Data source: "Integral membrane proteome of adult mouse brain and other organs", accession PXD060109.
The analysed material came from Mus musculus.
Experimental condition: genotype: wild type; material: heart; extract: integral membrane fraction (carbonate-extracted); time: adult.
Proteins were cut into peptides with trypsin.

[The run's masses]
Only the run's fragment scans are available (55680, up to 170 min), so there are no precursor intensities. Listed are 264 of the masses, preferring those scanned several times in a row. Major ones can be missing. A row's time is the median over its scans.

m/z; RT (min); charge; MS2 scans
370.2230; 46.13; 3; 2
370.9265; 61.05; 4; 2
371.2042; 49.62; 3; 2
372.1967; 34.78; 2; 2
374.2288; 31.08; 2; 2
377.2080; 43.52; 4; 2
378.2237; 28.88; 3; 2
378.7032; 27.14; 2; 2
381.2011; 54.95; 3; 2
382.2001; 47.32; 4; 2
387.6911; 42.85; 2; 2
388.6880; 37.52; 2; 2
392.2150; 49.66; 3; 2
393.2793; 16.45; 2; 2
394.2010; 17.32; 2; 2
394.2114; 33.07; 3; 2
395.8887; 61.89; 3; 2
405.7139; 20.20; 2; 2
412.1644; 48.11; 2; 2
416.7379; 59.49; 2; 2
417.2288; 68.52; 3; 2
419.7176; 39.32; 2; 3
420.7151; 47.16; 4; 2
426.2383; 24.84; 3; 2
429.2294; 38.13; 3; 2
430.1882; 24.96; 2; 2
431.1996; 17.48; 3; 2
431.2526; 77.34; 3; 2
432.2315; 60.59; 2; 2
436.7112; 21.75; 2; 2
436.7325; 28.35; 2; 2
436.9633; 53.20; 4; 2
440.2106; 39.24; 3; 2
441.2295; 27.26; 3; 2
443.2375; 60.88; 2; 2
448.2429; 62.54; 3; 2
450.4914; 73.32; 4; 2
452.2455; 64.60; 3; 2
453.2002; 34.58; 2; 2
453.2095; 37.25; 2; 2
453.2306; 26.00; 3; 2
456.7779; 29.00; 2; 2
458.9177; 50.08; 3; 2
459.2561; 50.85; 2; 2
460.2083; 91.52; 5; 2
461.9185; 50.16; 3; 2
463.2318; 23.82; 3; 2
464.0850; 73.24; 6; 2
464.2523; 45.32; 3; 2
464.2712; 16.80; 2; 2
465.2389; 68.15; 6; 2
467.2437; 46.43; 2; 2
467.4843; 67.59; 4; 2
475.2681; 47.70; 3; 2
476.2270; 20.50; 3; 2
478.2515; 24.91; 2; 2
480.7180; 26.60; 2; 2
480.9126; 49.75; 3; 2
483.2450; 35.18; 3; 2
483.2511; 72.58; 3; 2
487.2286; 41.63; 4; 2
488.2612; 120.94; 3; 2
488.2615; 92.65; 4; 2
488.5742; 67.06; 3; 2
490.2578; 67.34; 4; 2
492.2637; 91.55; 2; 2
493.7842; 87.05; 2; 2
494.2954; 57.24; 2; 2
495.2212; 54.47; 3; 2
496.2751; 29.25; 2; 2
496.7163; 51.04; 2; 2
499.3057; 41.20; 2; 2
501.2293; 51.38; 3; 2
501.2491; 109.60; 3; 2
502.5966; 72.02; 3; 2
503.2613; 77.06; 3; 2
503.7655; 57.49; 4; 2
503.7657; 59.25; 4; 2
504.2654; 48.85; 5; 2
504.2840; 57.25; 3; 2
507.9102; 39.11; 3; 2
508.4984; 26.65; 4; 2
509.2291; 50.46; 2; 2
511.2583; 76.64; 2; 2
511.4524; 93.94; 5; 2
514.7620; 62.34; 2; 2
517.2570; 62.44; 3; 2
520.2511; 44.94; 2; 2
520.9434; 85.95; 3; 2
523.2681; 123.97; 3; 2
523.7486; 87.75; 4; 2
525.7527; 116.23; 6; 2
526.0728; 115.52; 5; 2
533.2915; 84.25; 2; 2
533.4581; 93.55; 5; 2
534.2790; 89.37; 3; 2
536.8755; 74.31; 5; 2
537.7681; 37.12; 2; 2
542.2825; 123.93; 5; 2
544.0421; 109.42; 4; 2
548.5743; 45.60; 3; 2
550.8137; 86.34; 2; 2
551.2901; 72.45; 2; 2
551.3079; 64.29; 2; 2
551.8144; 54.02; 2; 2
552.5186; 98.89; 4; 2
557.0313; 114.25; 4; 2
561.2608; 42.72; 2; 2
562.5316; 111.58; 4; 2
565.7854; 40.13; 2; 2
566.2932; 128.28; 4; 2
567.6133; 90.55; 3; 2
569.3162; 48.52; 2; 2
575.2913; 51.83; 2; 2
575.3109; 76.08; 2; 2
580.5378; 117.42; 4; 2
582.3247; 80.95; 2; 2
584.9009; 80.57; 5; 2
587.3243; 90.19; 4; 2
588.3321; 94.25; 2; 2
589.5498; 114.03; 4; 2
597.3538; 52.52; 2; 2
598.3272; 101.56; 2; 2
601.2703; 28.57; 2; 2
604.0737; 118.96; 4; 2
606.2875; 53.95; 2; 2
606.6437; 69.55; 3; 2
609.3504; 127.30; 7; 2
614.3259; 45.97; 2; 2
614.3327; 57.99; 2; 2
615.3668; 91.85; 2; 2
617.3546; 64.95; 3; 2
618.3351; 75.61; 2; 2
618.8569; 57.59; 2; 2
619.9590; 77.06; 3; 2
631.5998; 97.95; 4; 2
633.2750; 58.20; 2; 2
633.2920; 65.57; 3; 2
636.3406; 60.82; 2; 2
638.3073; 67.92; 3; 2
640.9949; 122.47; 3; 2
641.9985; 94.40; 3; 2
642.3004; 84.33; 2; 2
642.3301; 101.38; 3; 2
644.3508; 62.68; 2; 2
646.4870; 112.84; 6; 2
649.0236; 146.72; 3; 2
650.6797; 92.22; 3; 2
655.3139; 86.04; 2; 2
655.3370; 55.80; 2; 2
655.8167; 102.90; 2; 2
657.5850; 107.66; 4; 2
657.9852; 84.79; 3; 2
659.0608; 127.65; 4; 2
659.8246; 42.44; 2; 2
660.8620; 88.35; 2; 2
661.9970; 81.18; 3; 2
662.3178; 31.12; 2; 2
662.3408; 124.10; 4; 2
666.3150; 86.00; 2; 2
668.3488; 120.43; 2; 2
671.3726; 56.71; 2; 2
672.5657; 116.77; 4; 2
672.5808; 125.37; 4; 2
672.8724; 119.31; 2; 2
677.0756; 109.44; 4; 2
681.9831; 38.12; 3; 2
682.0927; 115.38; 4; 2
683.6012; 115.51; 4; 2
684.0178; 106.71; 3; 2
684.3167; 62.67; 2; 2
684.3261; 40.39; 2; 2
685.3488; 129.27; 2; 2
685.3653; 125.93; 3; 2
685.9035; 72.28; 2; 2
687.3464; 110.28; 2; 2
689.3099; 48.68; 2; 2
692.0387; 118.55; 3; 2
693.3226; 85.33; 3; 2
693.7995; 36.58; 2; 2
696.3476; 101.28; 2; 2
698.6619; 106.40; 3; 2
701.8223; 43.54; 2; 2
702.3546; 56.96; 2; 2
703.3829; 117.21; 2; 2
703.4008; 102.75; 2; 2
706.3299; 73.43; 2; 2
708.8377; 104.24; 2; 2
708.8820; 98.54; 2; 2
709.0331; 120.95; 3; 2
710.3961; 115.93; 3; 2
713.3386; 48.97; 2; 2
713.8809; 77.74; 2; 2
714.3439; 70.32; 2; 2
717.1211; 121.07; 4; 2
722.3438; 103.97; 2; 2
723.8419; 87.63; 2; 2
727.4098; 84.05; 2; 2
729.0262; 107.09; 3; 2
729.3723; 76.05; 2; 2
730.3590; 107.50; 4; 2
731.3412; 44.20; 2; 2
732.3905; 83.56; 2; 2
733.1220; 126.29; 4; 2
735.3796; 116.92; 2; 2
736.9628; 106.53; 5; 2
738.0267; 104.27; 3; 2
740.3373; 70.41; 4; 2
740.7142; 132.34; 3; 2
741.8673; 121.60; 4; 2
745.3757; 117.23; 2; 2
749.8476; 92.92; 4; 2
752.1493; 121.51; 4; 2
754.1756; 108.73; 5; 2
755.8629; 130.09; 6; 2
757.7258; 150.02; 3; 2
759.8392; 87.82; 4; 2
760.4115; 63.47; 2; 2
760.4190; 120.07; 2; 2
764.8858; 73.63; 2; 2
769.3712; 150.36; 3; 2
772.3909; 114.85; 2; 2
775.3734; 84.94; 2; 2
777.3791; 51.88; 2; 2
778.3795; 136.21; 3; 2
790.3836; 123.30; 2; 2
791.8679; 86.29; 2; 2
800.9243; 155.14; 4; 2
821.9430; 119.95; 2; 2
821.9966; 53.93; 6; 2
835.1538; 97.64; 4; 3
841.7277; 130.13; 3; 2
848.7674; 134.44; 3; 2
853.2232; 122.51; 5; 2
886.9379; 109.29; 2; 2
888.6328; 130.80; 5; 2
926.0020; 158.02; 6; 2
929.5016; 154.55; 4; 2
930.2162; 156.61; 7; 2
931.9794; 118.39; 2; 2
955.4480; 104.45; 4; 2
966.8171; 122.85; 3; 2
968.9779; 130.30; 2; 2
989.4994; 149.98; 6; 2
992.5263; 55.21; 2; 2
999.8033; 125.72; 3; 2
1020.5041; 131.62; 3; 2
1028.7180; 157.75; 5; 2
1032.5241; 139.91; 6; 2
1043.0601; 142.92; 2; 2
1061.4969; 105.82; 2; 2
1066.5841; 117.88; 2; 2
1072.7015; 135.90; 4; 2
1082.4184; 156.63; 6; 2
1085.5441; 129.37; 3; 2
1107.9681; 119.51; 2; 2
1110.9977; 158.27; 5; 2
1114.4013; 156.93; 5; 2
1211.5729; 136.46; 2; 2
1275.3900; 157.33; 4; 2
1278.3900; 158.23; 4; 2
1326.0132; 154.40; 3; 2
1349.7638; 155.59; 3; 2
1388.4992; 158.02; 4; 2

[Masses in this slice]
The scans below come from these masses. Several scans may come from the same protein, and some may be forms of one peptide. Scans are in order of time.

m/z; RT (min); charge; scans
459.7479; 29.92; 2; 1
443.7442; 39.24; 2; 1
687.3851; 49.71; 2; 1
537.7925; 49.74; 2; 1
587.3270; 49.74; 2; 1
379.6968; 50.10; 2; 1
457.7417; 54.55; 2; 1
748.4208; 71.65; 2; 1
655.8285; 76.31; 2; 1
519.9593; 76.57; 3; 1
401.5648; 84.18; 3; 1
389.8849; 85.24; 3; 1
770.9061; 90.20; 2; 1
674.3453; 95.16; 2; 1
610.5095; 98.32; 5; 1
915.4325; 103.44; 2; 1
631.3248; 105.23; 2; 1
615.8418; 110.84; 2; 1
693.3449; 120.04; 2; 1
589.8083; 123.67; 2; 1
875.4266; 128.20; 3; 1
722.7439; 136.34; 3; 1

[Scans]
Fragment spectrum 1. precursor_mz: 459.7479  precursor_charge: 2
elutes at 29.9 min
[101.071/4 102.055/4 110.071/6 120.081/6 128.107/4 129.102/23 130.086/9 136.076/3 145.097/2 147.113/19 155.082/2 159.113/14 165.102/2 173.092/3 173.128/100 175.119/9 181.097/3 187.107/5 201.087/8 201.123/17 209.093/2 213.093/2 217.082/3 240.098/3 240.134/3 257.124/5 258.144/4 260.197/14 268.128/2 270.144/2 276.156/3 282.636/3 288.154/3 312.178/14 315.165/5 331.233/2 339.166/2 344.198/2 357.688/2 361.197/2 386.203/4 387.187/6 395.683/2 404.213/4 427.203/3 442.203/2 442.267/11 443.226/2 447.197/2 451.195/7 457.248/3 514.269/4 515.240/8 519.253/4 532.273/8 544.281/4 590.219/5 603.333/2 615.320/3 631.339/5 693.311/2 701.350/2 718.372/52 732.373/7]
Annotation: 101.071: immonium Q, 102.055: immonium E, 129.102: y1-H2O, 130.086: y1-NH3, 147.113: y1, 159.113: SV-CO internal, 173.128: a2, 187.107: SV internal, 201.123: b2, 257.124: QQ internal, 258.144: y2-H2O, 270.144: b3-H2O, 276.156: y2, 288.154: b3, 315.165: SVQ internal, 386.203: y3-H2O, 387.187: y3-NH3, 404.213: y3, 443.226: SVQQ internal, 515.240: y4-NH3, 532.273: y4, 631.339: y5, 701.350: y6-NH3, 718.372: y6
Proposed peptide: SISVQQEK (confidence 99%)
Source protein: ATP synthase peripheral stalk subunit b, mitochondrial (Atp5pb, Q9CQQ7)

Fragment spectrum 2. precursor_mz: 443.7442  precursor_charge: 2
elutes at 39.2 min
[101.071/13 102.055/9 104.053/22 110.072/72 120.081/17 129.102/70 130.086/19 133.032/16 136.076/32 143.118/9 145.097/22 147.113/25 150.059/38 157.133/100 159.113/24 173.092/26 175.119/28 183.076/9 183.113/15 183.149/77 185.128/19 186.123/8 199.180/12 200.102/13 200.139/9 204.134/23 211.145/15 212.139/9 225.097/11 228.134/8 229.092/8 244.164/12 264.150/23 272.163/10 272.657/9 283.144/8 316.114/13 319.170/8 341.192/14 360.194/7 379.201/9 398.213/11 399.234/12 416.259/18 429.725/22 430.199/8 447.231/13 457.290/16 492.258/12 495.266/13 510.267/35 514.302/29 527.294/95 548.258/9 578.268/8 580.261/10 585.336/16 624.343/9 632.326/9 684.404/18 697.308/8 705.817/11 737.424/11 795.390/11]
Annotation: 101.071: immonium Q, 104.053: immonium M, 150.059: y1, 183.113: b2-NH3, 200.139: b2, 264.150: b5++, 360.194: y3, 399.234: b4, 510.267: b5-NH3, 527.294: b5, 624.343: b6, 737.424: b7
Proposed peptide: KAQAQPIM (confidence 98%)
Source protein: ATP synthase peripheral stalk subunit b, mitochondrial (Atp5pb, Q9CQQ7)

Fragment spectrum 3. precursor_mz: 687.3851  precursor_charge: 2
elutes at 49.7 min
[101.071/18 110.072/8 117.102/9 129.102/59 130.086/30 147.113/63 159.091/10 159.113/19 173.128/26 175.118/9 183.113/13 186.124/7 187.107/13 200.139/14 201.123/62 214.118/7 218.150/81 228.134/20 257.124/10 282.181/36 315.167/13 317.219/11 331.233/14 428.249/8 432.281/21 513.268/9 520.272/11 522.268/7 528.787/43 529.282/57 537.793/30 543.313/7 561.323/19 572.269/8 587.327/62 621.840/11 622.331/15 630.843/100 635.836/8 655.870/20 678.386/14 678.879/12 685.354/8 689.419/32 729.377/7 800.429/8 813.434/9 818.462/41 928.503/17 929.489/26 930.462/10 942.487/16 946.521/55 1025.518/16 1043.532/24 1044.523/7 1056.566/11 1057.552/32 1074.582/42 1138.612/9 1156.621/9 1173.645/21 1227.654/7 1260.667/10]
Annotation: 101.071: immonium Q, 129.102: y1-H2O, 130.086: y1-NH3, 147.113: y1, 159.113: SV-CO internal, 173.128: a2, 183.113: b2-H2O, 187.107: SV internal, 200.139: y2-H2O, 201.123: b2, 218.150: y2, 228.134: VQ internal, 257.124: QQ internal, 282.181: b3-H2O, 315.167: SVQ internal, 331.233: y3, 428.249: b4, 432.281: y4, 513.268: b9-H2O++, 522.268: b9++, 528.787: y9-H2O++, 529.282: y9-NH3++, 537.793: y9++, 543.313: y5-H2O, 561.323: y5, 587.327: y10++, 621.840: y11-H2O++, 622.331: y11-NH3++, 630.843: y11++, 678.386: precursor-H2O++, 685.354: b6, 689.419: y6, 818.462: y7, 928.503: y8-H2O, 929.489: y8-NH3, 942.487: b8, 946.521: y8, 1025.518: b9-H2O, 1043.532: b9, 1056.566: y9-H2O, 1057.552: y9-NH3, 1074.582: y9, 1138.612: b10-H2O, 1156.621: b10, 1173.645: y10, 1227.654: b11, 1260.667: y11
Proposed peptide: ISVQQEKETIAK (confidence 99%)
Source protein: ATP synthase peripheral stalk subunit b, mitochondrial (Atp5pb, Q9CQQ7)

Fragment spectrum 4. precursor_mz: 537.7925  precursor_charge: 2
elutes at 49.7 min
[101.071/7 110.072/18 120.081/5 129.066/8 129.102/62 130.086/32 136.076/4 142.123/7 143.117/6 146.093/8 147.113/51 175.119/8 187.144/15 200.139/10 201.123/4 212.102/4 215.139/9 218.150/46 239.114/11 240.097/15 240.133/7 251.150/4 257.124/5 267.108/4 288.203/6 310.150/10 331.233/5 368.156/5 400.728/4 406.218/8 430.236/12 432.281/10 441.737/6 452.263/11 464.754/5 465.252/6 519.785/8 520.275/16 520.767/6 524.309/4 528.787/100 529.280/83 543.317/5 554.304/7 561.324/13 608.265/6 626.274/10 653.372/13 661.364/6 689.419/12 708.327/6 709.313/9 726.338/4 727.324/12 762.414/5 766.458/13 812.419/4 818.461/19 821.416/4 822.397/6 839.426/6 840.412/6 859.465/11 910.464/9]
Compared with scan 3, this peptide measures about 299.19 Da lighter. Recurring here: that scan's y1, y2, y3, y4, y5, y6 and y7.
Annotation: 101.071: a1, 129.102: y1-H2O, 130.086: y1-NH3, 147.113: y1, 187.144: TI-CO internal, 200.139: y2-H2O, 201.123: y2-NH3, 215.139: TI internal, 218.150: y2, 239.114: b2-H2O, 240.097: b2-NH3, 257.124: b2, 331.233: y3, 368.156: b3-H2O, 400.728: y7-H2O++, 432.281: y4, 464.754: y8-H2O++, 465.252: y8-NH3++, 528.787: precursor-H2O++, 529.280: precursor-NH3++, 543.317: y5-H2O, 561.324: y5, 626.274: b5-NH3, 689.419: y6, 726.338: b6-H2O, 727.324: b6-NH3, 818.461: y7, 839.426: b7-H2O, 840.412: b7-NH3, 910.464: b8-H2O
Proposed peptide: QQEKETIAK (confidence 99%)
Source protein: ATP synthase peripheral stalk subunit b, mitochondrial (Atp5pb, Q9CQQ7)

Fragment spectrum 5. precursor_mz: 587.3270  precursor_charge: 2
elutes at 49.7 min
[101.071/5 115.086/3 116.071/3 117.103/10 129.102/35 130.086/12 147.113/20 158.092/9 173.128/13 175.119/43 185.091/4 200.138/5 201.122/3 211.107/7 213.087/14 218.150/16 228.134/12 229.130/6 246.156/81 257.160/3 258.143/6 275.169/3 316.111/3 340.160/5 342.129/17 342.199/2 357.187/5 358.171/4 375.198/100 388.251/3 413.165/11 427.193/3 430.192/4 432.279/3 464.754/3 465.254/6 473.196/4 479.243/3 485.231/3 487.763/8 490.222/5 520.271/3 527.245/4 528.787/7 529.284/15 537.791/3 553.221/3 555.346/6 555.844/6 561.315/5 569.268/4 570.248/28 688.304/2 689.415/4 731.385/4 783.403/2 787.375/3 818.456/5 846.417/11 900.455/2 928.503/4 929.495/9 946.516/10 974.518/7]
Against scan 4, the neutral mass is about 99.07 Da heavier. Shared peaks include that scan's y1, y2, y4, y5, y6 and y7.
Annotation: 101.071: immonium Q, 129.102: y1-H2O, 130.086: y1-NH3, 147.113: y1, 200.138: a2, 201.122: y2-NH3, 211.107: b2-NH3, 218.150: y2, 228.134: b2, 432.279: y4, 464.754: y8-H2O++, 465.254: y8-NH3++, 485.231: b4, 528.787: y9-H2O++, 529.284: y9-NH3++, 537.791: y9++, 561.315: y5, 689.415: y6, 818.456: y7, 928.503: y8-H2O, 929.495: y8-NH3, 946.516: y8
Proposed peptide: VQQEKETIAK (confidence 99%)
Source protein: ATP synthase peripheral stalk subunit b, mitochondrial (Atp5pb, Q9CQQ7)

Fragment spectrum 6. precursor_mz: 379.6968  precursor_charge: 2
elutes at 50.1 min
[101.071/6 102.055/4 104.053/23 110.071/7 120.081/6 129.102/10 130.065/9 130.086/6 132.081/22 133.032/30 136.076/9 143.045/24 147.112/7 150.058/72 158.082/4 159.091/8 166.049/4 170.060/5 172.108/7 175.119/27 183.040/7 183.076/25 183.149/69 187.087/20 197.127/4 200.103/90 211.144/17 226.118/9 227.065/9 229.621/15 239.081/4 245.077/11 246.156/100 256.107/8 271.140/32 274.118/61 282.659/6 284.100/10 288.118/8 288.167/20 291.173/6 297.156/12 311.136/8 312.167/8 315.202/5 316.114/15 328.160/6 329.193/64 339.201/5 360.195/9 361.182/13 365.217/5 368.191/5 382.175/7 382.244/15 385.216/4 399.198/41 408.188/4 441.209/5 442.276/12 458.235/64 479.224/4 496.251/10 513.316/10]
Against scan 2, the neutral mass is about 128.09 Da lighter. Shared peaks include scan 2's y1 and y3. Shifted by that mass: that scan's b4 to 271.140 (b3 here), b5 to 399.198 (b4 here), b6 to 496.251 (b5 here).
Annotation: 101.071: immonium Q, 104.053: immonium M, 150.058: y1, 172.108: a2, 183.076: b2-NH3, 200.103: b2, 271.140: b3, 297.156: AQP internal, 328.160: QAQ internal, 339.201: QPI internal, 360.195: y3, 382.175: b4-NH3, 399.198: b4, 479.224: b5-NH3, 496.251: b5
Proposed peptide: AQAQPIM (confidence 90%)
Source protein: ATP synthase peripheral stalk subunit b, mitochondrial (Atp5pb, Q9CQQ7)

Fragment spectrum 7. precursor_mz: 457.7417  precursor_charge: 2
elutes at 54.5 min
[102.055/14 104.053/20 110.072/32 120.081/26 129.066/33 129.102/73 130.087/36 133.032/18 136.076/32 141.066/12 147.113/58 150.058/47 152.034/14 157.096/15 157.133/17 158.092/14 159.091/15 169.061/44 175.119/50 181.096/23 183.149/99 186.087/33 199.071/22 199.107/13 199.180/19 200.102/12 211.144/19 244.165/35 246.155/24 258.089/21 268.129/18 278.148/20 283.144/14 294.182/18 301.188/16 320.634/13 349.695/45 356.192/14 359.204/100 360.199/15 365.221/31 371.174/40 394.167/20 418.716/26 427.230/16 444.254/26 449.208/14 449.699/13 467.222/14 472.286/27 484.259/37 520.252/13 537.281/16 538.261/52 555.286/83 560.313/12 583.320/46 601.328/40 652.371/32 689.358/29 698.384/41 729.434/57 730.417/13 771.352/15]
Compared with scan 2, the neutral mass is about 28.00 Da heavier. Recurring here: scan 2's y1. Shifted by that mass, divided by the ion's charge: that scan's b4 to 427.230, b5 to 555.286, b5++ to 278.148.
Annotation: 104.053: immonium M, 129.102: a1, 150.058: y1, 157.096: b1, 278.148: b5++, 356.192: b3, 427.230: b4, 537.281: b5-H2O, 538.261: b5-NH3, 555.286: b5
Proposed peptide: (+27.99)-KAQAQPIM (confidence 50%)
Source protein: ATP synthase peripheral stalk subunit b, mitochondrial (Atp5pb, Q9CQQ7), if the peptide is right

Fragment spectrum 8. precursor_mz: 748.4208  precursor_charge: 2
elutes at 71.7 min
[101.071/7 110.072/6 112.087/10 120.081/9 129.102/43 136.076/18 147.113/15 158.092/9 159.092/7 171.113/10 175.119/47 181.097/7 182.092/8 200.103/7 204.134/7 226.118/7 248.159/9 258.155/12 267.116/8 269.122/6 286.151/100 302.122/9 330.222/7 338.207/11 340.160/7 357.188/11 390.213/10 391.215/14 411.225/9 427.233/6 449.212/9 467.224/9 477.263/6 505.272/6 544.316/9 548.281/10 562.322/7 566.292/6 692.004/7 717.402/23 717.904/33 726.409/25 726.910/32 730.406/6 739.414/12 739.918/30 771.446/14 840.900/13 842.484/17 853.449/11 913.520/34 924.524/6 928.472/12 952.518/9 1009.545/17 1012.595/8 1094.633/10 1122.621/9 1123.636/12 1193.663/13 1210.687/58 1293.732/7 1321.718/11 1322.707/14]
Annotation: 101.071: immonium Q, 112.087: immonium R-NH3, 158.092: y1-NH3, 171.113: VA internal, 175.119: y1, 200.103: AQ internal, 258.155: a2, 269.122: b2-NH3, 286.151: b2, 357.188: y3-NH3, 427.233: b9++, 467.224: b4-NH3, 505.272: b11++, 544.316: y5, 566.292: b5-NH3, 739.414: precursor-H2O++, 771.446: y8, 842.484: y9, 853.449: b9, 913.520: y10, 924.524: a10, 952.518: b10, 1009.545: b11, 1012.595: y11, 1094.633: a12, 1122.621: b12, 1193.663: b13, 1210.687: y13, 1293.732: a14, 1321.718: b14
Proposed peptide: (+27.99)-TRPTVAAGAVGLAQR (confidence 45%); alternatively T(+27.99)RPTVAAGAVGLAQR (confidence 40%)
Positional isomers that this scan does not fully resolve.
Source protein: Medium-chain specific acyl-CoA dehydrogenase, mitochondrial (Acadm, P45952)

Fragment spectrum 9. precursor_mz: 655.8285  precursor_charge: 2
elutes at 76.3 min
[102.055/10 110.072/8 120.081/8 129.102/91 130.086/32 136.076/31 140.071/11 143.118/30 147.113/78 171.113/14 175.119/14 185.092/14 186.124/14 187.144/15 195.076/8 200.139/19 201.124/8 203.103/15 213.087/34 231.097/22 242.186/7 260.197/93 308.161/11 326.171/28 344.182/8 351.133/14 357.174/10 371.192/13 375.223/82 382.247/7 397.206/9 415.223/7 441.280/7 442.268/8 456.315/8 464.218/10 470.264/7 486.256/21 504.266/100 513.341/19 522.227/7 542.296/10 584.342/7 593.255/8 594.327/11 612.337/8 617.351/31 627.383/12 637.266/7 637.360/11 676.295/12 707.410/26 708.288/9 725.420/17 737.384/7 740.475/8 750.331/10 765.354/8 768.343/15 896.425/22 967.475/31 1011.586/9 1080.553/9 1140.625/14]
Annotation: 102.055: a1, 129.102: y1-H2O, 130.086: y1-NH3, 147.113: y1, 200.139: AK internal, 203.103: a2, 213.087: b2-H2O, 231.097: b2, 242.186: y2-H2O, 260.197: y2, 326.171: b3-H2O, 344.182: b3, 351.133: AKC(+47.98) internal, 375.223: y3, 397.206: b4-H2O, 415.223: b4, 464.218: IAKC(+47.98) internal, 486.256: y4-H2O, 504.266: y4, 617.351: y5, 676.295: b6-H2O, 750.331: y6-H2O, 768.343: y6, 967.475: y8, 1080.553: y9
Proposed peptide: ETIAKC(+47.98)IEDLK (confidence 90%)
Source protein: ATP synthase peripheral stalk subunit b, mitochondrial (Atp5pb, Q9CQQ7)

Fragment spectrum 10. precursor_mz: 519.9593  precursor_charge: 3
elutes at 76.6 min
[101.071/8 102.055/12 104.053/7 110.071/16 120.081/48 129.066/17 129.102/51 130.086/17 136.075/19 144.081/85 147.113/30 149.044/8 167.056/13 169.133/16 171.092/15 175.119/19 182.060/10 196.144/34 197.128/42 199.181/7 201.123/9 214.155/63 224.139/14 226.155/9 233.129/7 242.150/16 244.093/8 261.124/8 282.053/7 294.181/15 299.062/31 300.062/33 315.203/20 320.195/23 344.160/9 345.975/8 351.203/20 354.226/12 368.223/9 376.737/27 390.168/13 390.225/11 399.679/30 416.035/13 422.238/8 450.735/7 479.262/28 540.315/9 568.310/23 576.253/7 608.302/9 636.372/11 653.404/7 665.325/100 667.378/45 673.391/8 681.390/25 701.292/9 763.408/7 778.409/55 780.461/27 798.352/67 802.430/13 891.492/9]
Annotation: 102.055: immonium E, 120.081: immonium F, 129.102: y1-H2O, 130.086: y1-NH3, 147.113: y1, 169.133: a2, 197.128: b2, 244.093: GEG internal, 294.181: y2, 351.203: y3, 422.238: y4, 479.262: y5, 540.315: a5, 568.310: b5, 608.302: y6, 665.325: y7, 667.378: b6, 681.390: PKENVL internal, 778.409: y8, 780.461: b7, 891.492: y9
Proposed peptide: VPKENVLIGEGAGFK (confidence 99%)
Source protein: Medium-chain specific acyl-CoA dehydrogenase, mitochondrial (Acadm, P45952)

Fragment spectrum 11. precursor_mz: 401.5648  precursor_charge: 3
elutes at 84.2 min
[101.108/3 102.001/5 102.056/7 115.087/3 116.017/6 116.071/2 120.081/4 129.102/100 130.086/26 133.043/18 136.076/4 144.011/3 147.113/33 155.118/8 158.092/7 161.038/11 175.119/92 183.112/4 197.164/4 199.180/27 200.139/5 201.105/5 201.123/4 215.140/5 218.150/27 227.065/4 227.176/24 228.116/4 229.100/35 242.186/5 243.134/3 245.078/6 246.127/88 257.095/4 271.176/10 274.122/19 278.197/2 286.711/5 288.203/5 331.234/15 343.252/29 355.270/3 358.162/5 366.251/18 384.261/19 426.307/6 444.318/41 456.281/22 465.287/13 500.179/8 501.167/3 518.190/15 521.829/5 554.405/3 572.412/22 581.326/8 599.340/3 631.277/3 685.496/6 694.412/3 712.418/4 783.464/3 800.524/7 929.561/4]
Annotation: 101.108: immonium K, 102.056: immonium E, 129.102: y1-H2O, 130.086: y1-NH3, 133.043: a1, 147.113: y1, 199.180: LL-CO internal, 200.139: y2-H2O, 201.123: y2-NH3, 215.140: IE-CO internal, 218.150: y2, 227.065: ED-H2O internal, 227.176: LL internal, 242.186: LK internal, 243.134: IE internal, 245.078: ED internal, 246.127: a2, 274.122: b2, 278.197: y5-NH3++, 286.711: y5++, 331.234: y3, 343.252: y6++, 355.270: LKL internal, 358.162: IED internal, 426.307: y4-H2O, 444.318: y4, 456.281: y8-H2O++, 465.287: y8++, 500.179: b4-H2O, 518.190: b4, 521.829: y9++, 572.412: y5, 631.277: b5, 685.496: y6, 800.524: y7, 929.561: y8
Proposed peptide: C(+57.02)IEDLKLLAK (confidence 99%)
Source protein: ATP synthase peripheral stalk subunit b, mitochondrial (Atp5pb, Q9CQQ7)

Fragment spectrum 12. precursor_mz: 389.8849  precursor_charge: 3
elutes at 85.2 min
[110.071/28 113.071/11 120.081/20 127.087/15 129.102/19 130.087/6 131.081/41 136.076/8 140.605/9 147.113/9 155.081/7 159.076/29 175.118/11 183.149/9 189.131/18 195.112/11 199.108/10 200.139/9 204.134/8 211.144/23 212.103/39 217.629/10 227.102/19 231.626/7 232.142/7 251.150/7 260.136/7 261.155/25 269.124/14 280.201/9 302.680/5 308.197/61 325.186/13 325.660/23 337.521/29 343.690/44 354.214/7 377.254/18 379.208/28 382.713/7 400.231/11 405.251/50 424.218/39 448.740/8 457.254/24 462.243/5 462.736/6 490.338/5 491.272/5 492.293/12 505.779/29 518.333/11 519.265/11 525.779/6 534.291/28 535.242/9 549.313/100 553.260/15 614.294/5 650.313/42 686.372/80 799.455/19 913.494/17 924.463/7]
Annotation: none made
Proposed peptide: no peptide assigned

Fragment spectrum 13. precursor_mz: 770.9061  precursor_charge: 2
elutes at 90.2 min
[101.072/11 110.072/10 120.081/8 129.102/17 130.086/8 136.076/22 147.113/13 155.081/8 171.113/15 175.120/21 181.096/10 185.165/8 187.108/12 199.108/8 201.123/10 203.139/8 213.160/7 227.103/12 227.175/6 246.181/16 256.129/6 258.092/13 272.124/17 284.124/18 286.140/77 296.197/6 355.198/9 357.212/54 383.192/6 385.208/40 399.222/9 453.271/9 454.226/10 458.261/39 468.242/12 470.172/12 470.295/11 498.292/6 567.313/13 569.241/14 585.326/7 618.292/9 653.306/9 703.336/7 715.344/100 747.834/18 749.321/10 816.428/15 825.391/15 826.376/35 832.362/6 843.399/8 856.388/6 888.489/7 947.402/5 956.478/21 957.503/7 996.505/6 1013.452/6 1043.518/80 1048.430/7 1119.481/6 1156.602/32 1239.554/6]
Annotation: 101.072: immonium Q, 129.102: y1-H2O, 130.086: y1-NH3, 147.113: y1, 171.113: b2, 185.165: VI-CO internal, 201.123: IS internal, 213.160: VI internal, 246.181: y2, 258.092: PC(+57.02) internal, 272.124: GDV internal, 286.140: b3, 357.212: a4, 385.208: b4, 458.261: y4, 470.172: PC(+57.02)PD internal, 470.295: a5, 498.292: b5, 567.313: b6-H2O, 569.241: PC(+57.02)PDV internal, 585.326: b6, 618.292: y5, 715.344: y6, 825.391: y7-H2O, 826.376: y7-NH3, 843.399: y7, 956.478: y8, 1043.518: y9, 1156.602: y10
Proposed peptide: LGDVISIQPC(+57.02)PDVK (confidence 99%)
Source protein: Transitional endoplasmic reticulum ATPase (Vcp, Q01853)

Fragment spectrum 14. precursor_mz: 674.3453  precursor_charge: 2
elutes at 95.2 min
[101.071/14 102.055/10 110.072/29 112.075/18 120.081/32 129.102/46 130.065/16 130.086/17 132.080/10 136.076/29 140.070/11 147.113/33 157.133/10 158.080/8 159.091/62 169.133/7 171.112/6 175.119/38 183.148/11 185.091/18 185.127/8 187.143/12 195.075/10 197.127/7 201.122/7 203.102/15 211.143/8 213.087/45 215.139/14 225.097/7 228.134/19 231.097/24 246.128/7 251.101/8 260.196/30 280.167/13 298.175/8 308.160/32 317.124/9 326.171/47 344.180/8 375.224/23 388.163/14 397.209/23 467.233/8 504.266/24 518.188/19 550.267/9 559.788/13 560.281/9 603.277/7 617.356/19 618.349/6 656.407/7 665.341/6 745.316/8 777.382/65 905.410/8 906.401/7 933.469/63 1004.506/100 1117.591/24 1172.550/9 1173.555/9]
Against scan 9, this peptide measures about 37.03 Da heavier. The peaks in common include that scan's b2, b3, y1, y2, y3 and y4. Moved by the same mass: that scan's y8 to 1004.506, y9 to 1117.591.
Annotation: 102.055: a1, 129.102: y1-H2O, 130.086: y1-NH3, 147.113: y1, 157.133: IA-CO internal, 185.127: IA internal, 187.143: TI-CO internal, 197.127: TI-H2O internal, 203.102: a2, 213.087: b2-H2O, 215.139: TI internal, 228.134: AK(+27.99) internal, 231.097: b2, 260.196: y2, 326.171: b3-H2O, 344.180: b3, 375.224: y3, 388.163: AK(+27.99)C(+57.02) internal, 397.209: b4-H2O, 504.266: y4, 518.188: C(+57.02)IED internal, 665.341: precursor-H2O++, 777.382: y6, 933.469: y7, 1004.506: y8, 1117.591: y9
Proposed peptide: ETIAK(+27.99)C(+57.02)IEDLK (confidence 90%)
Source protein: ATP synthase peripheral stalk subunit b, mitochondrial (Atp5pb, Q9CQQ7)

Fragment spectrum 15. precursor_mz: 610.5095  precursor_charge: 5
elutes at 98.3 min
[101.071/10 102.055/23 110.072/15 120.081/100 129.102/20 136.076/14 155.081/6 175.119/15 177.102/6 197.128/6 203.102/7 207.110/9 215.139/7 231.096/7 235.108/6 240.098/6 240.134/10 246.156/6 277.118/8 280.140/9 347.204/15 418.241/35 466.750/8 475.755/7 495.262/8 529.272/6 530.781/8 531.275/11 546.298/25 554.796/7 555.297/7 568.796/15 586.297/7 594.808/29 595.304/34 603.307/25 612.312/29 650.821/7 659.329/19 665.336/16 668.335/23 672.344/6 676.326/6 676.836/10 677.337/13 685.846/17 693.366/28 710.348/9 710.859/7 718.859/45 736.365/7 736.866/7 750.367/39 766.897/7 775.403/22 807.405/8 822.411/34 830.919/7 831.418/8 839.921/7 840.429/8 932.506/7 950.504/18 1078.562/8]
Annotation: 101.071: immonium Q, 102.055: immonium E, 110.072: immonium H, 120.081: immonium F, 155.081: PG internal, 175.119: y1, 197.128: LT-H2O internal, 203.102: TE-CO internal, 215.139: LT internal, 231.096: TE internal, 235.108: FS internal, 246.156: y2, 277.118: FE internal, 280.140: b3, 347.204: y3, 418.241: y4, 466.750: b9++, 475.755: y8++, 495.262: b10++, 529.272: y5-NH3, 530.781: y9-H2O++, 531.275: y9-NH3++, 546.298: y5, 568.796: b11++, 594.808: y10-H2O++, 595.304: y10-NH3++, 603.307: b12-H2O++, 612.312: b12++, 659.329: y11-H2O++, 665.336: b6, 668.335: y11++, 676.836: b13-H2O++, 677.337: b13-NH3++, 685.846: b13++, 693.366: y6, 710.348: y12-NH3++, 718.859: y12++, 750.367: b14++, 775.403: y13++, 822.411: y7, 830.919: y14-H2O++, 831.418: y14-H2O++ iso1, 839.921: y14++, 840.429: y14++ iso1, 950.504: y8, 1078.562: y9
Proposed peptide: AAHKQEPGLGFSFELTEQQKEFQATAR (confidence 99%)
Source protein: Medium-chain specific acyl-CoA dehydrogenase, mitochondrial (Acadm, P45952)

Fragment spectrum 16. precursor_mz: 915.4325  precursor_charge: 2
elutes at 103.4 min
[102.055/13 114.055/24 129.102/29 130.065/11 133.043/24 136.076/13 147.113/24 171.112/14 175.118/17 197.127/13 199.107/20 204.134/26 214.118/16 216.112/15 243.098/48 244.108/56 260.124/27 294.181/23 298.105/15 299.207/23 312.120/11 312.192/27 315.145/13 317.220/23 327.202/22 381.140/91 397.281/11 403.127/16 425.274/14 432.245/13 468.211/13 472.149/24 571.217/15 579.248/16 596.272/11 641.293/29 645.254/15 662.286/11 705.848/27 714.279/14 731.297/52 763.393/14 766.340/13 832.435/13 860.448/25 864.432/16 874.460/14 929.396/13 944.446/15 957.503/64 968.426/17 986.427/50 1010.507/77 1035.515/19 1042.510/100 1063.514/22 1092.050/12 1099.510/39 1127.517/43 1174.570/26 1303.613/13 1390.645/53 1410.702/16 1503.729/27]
Annotation: none made
Proposed peptide: unassigned

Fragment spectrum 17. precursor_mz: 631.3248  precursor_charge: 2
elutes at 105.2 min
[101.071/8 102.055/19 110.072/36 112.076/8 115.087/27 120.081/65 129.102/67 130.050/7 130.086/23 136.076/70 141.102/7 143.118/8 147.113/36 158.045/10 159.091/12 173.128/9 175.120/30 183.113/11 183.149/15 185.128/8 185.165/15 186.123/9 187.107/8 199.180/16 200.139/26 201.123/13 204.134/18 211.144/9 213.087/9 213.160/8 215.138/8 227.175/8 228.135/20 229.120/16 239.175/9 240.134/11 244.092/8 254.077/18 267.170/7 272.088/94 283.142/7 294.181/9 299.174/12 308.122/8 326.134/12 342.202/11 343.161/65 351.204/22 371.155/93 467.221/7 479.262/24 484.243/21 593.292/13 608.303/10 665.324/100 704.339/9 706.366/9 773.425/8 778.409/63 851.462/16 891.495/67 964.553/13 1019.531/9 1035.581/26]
Relative to scan 10, the neutral mass is about 296.22 Da lighter. Recurring here: scan 10's y1, y2, y3, y5, y6, y7, y8 and y9. Moved by the same mass: that scan's b5 to 272.088 (b2 here), b6 to 371.155 (b3 here), b7 to 484.243 (b4 here).
Annotation: 102.055: immonium E, 120.081: immonium F, 129.102: y1-H2O, 130.050: a1, 130.086: y1-NH3, 147.113: y1, 158.045: b1, 185.165: VL-CO internal, 199.180: LI-CO internal, 213.160: VL internal, 227.175: LI internal, 244.092: a2, 254.077: b2-H2O, 272.088: b2, 294.181: y2, 343.161: a3, 351.204: y3, 371.155: b3, 479.262: y5, 484.243: b4, 608.303: y6, 665.324: y7, 778.409: y8, 891.495: y9
Proposed peptide: (+27.99)-ENVLIGEGAGFK (confidence 90%)
Source protein: Medium-chain specific acyl-CoA dehydrogenase, mitochondrial (Acadm, P45952)

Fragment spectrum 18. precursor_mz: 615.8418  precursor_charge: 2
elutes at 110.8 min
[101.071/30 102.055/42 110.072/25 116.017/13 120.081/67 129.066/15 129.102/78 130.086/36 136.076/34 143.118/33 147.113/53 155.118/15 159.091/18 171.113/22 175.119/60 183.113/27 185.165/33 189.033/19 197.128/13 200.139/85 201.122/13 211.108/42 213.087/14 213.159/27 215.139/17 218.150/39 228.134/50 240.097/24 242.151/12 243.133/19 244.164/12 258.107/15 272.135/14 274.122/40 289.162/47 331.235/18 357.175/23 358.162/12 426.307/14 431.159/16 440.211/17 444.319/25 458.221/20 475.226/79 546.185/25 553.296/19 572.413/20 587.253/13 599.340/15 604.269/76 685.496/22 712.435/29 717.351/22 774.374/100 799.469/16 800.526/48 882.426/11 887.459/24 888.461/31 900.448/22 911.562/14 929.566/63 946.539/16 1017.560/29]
Relative to scan 11, the neutral mass is about 28.00 Da heavier. The peaks in common include scan 11's y1, y2, y3, y4, y5, y6, y7 and y8. Shifted by that mass: that scan's b4 to 546.185.
Annotation: 102.055: immonium E, 129.102: y1-H2O, 130.086: y1-NH3, 147.113: y1, 189.033: b1, 200.139: y2-H2O, 201.122: y2-NH3, 218.150: y2, 274.122: a2, 331.235: y3, 358.162: IED internal, 426.307: y4-H2O, 431.159: b3, 444.319: y4, 546.185: b4, 572.413: y5, 685.496: y6, 800.526: y7, 900.448: b7, 911.562: y8-H2O, 929.566: y8
Proposed peptide: (+27.99)-C(+57.02)IEDLKLLAK (confidence 90%)
Source protein: ATP synthase peripheral stalk subunit b, mitochondrial (Atp5pb, Q9CQQ7)

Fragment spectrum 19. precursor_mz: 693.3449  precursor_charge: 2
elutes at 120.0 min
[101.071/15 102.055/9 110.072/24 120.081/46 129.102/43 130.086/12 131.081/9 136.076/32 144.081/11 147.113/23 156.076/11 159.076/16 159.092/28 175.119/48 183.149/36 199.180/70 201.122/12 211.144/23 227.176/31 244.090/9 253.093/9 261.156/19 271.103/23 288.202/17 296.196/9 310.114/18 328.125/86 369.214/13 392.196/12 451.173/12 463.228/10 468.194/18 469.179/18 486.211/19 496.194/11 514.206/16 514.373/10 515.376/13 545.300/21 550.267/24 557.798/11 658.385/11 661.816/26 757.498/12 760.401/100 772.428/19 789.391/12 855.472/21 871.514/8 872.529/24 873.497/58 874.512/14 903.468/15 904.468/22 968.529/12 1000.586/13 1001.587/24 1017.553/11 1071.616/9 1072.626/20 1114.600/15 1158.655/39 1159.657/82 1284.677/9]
Annotation: none made
Proposed peptide: unknown

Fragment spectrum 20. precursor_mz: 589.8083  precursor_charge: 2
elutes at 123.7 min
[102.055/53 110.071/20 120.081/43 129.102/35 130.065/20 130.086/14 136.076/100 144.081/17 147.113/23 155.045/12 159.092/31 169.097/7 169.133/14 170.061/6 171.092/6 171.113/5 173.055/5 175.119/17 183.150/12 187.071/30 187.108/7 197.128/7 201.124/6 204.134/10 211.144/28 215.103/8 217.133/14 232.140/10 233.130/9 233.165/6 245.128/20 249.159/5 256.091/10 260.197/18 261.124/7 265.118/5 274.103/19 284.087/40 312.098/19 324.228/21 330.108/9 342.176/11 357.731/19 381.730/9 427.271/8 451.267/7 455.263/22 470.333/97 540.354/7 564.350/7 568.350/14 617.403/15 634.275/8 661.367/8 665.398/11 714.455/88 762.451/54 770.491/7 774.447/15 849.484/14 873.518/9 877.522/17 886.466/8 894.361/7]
Annotation: 102.055: immonium E, 120.081: immonium F, 129.102: y1-H2O, 130.086: y1-NH3, 136.076: immonium Y, 147.113: y1, 155.045: b2-H2O, 173.055: b2, 183.150: PL-CO internal, 187.071: GE internal, 211.144: PL internal, 217.133: PF-CO internal, 233.130: YP-CO internal, 245.128: PF internal, 260.197: y2, 261.124: YP internal, 274.103: a3, 284.087: b3-H2O, 324.228: PLI internal, 357.731: y6++, 455.263: PFPL internal, 470.333: y4, 568.350: PFPLI internal, 617.403: y5, 714.455: y6, 877.522: y7
Proposed peptide: (+27.99)-SGEYPFPLIK (confidence 45%); alternatively S(+27.99)GEYPFPLIK (confidence 40%)
Positional isomers that this scan does not fully resolve.
Source protein: Medium-chain specific acyl-CoA dehydrogenase, mitochondrial (Acadm, P45952)

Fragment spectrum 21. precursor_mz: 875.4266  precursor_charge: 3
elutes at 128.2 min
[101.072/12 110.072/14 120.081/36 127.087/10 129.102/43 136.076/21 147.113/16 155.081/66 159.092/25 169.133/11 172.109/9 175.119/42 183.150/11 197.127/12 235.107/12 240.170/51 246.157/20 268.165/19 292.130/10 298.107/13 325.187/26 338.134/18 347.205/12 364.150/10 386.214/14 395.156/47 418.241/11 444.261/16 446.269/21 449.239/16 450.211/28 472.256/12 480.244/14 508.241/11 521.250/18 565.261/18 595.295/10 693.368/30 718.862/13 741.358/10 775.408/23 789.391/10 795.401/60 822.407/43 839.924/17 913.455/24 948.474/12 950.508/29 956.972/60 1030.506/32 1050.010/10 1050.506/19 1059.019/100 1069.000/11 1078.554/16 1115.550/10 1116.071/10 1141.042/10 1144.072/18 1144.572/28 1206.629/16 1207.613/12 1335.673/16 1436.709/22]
Compared with scan 15, this peptide measures about 424.25 Da lighter. Recurring here: that scan's y4, y6, y7, y8, y9, y12++, y13++ and y14++.
Annotation: 101.072: immonium Q, 120.081: immonium F, 127.087: PG-CO internal, 155.081: PG internal, 175.119: y1, 235.107: FS internal, 246.157: y2, 268.165: PGL internal, 292.130: GFS internal, 325.187: PGLG internal, 338.134: b3, 347.205: y3, 364.150: SFE internal, 395.156: b4, 418.241: y4, 472.256: PGLGF internal, 480.244: a5, 508.241: b5, 565.261: b6, 595.295: y10-NH3++, 693.368: y6, 718.862: y12++, 775.408: y13++, 795.401: y21+++, 822.407: y7, 839.924: y14++, 913.455: y15++, 948.474: y16-NH3++, 950.508: y8, 956.972: y16++, 1030.506: y17++, 1050.010: y18-H2O++, 1050.506: y18-NH3++, 1059.019: y18++, 1078.554: y9, 1115.550: y19++, 1144.072: y20++, 1144.572: y20++ iso1, 1206.629: y10, 1335.673: y11, 1436.709: y12
Proposed peptide: (-17.03)-QEPGLGFSFELTEQQKEFQATAR (confidence 99%)
Source protein: Medium-chain specific acyl-CoA dehydrogenase, mitochondrial (Acadm, P45952)

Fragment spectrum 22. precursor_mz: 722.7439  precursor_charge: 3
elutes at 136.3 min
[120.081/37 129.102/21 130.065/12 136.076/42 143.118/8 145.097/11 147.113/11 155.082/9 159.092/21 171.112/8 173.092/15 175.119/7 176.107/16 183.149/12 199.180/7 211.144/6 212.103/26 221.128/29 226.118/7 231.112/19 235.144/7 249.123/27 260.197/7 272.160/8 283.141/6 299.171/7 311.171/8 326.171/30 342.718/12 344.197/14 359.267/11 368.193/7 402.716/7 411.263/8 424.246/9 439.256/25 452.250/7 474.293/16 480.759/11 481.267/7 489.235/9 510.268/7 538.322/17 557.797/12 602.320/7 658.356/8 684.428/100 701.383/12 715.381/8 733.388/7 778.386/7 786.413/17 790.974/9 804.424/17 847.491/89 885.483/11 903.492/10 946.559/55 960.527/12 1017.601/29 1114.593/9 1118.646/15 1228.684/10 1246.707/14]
Annotation: none made
Proposed peptide: not identified

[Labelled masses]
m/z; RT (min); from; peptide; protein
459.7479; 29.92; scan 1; SISVQQEK; Atp5pb
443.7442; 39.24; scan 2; KAQAQPIM; Atp5pb
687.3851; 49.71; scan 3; ISVQQEKETIAK; Atp5pb
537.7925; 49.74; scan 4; QQEKETIAK; Atp5pb
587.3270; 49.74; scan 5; VQQEKETIAK; Atp5pb
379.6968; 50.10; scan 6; AQAQPIM; Atp5pb
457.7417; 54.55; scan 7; (+27.99)-KAQAQPIM (uncertain); Atp5pb, if the peptide is right
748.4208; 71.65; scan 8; (+27.99)-TRPTVAAGAVGLAQR (site uncertain); Acadm
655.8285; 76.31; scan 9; ETIAKC(+47.98)IEDLK; Atp5pb
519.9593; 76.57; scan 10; VPKENVLIGEGAGFK; Acadm
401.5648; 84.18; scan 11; C(+57.02)IEDLKLLAK; Atp5pb
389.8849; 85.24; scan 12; unassigned; -
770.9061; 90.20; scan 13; LGDVISIQPC(+57.02)PDVK; Vcp
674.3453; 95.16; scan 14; ETIAK(+27.99)C(+57.02)IEDLK; Atp5pb
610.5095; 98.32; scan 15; AAHKQEPGLGFSFELTEQQKEFQATAR; Acadm
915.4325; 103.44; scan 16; unassigned; -
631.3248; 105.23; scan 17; (+27.99)-ENVLIGEGAGFK; Acadm
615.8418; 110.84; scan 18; (+27.99)-C(+57.02)IEDLKLLAK; Atp5pb
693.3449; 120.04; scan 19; unassigned; -
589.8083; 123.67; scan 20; (+27.99)-SGEYPFPLIK (site uncertain); Acadm
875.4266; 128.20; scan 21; (-17.03)-QEPGLGFSFELTEQQKEFQATAR; Acadm
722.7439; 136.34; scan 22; unassigned; -

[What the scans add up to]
- Scans 1, 2, 3, 4, 5, 6, 9, 11, 14 and 18: 8 peptides of ATP synthase peripheral stalk subunit b, mitochondrial (Atp5pb, Q9CQQ7). These scans cover residues 226-256 of its 256 residues. Scan 7 may belong here too.
- Scans 8, 10, 15, 17, 20 and 21: 6 peptides of Medium-chain specific acyl-CoA dehydrogenase, mitochondrial (Acadm, P45952). These scans cover residues 27-53, 70-79, 257-271 and 280-294 of its 421 residues.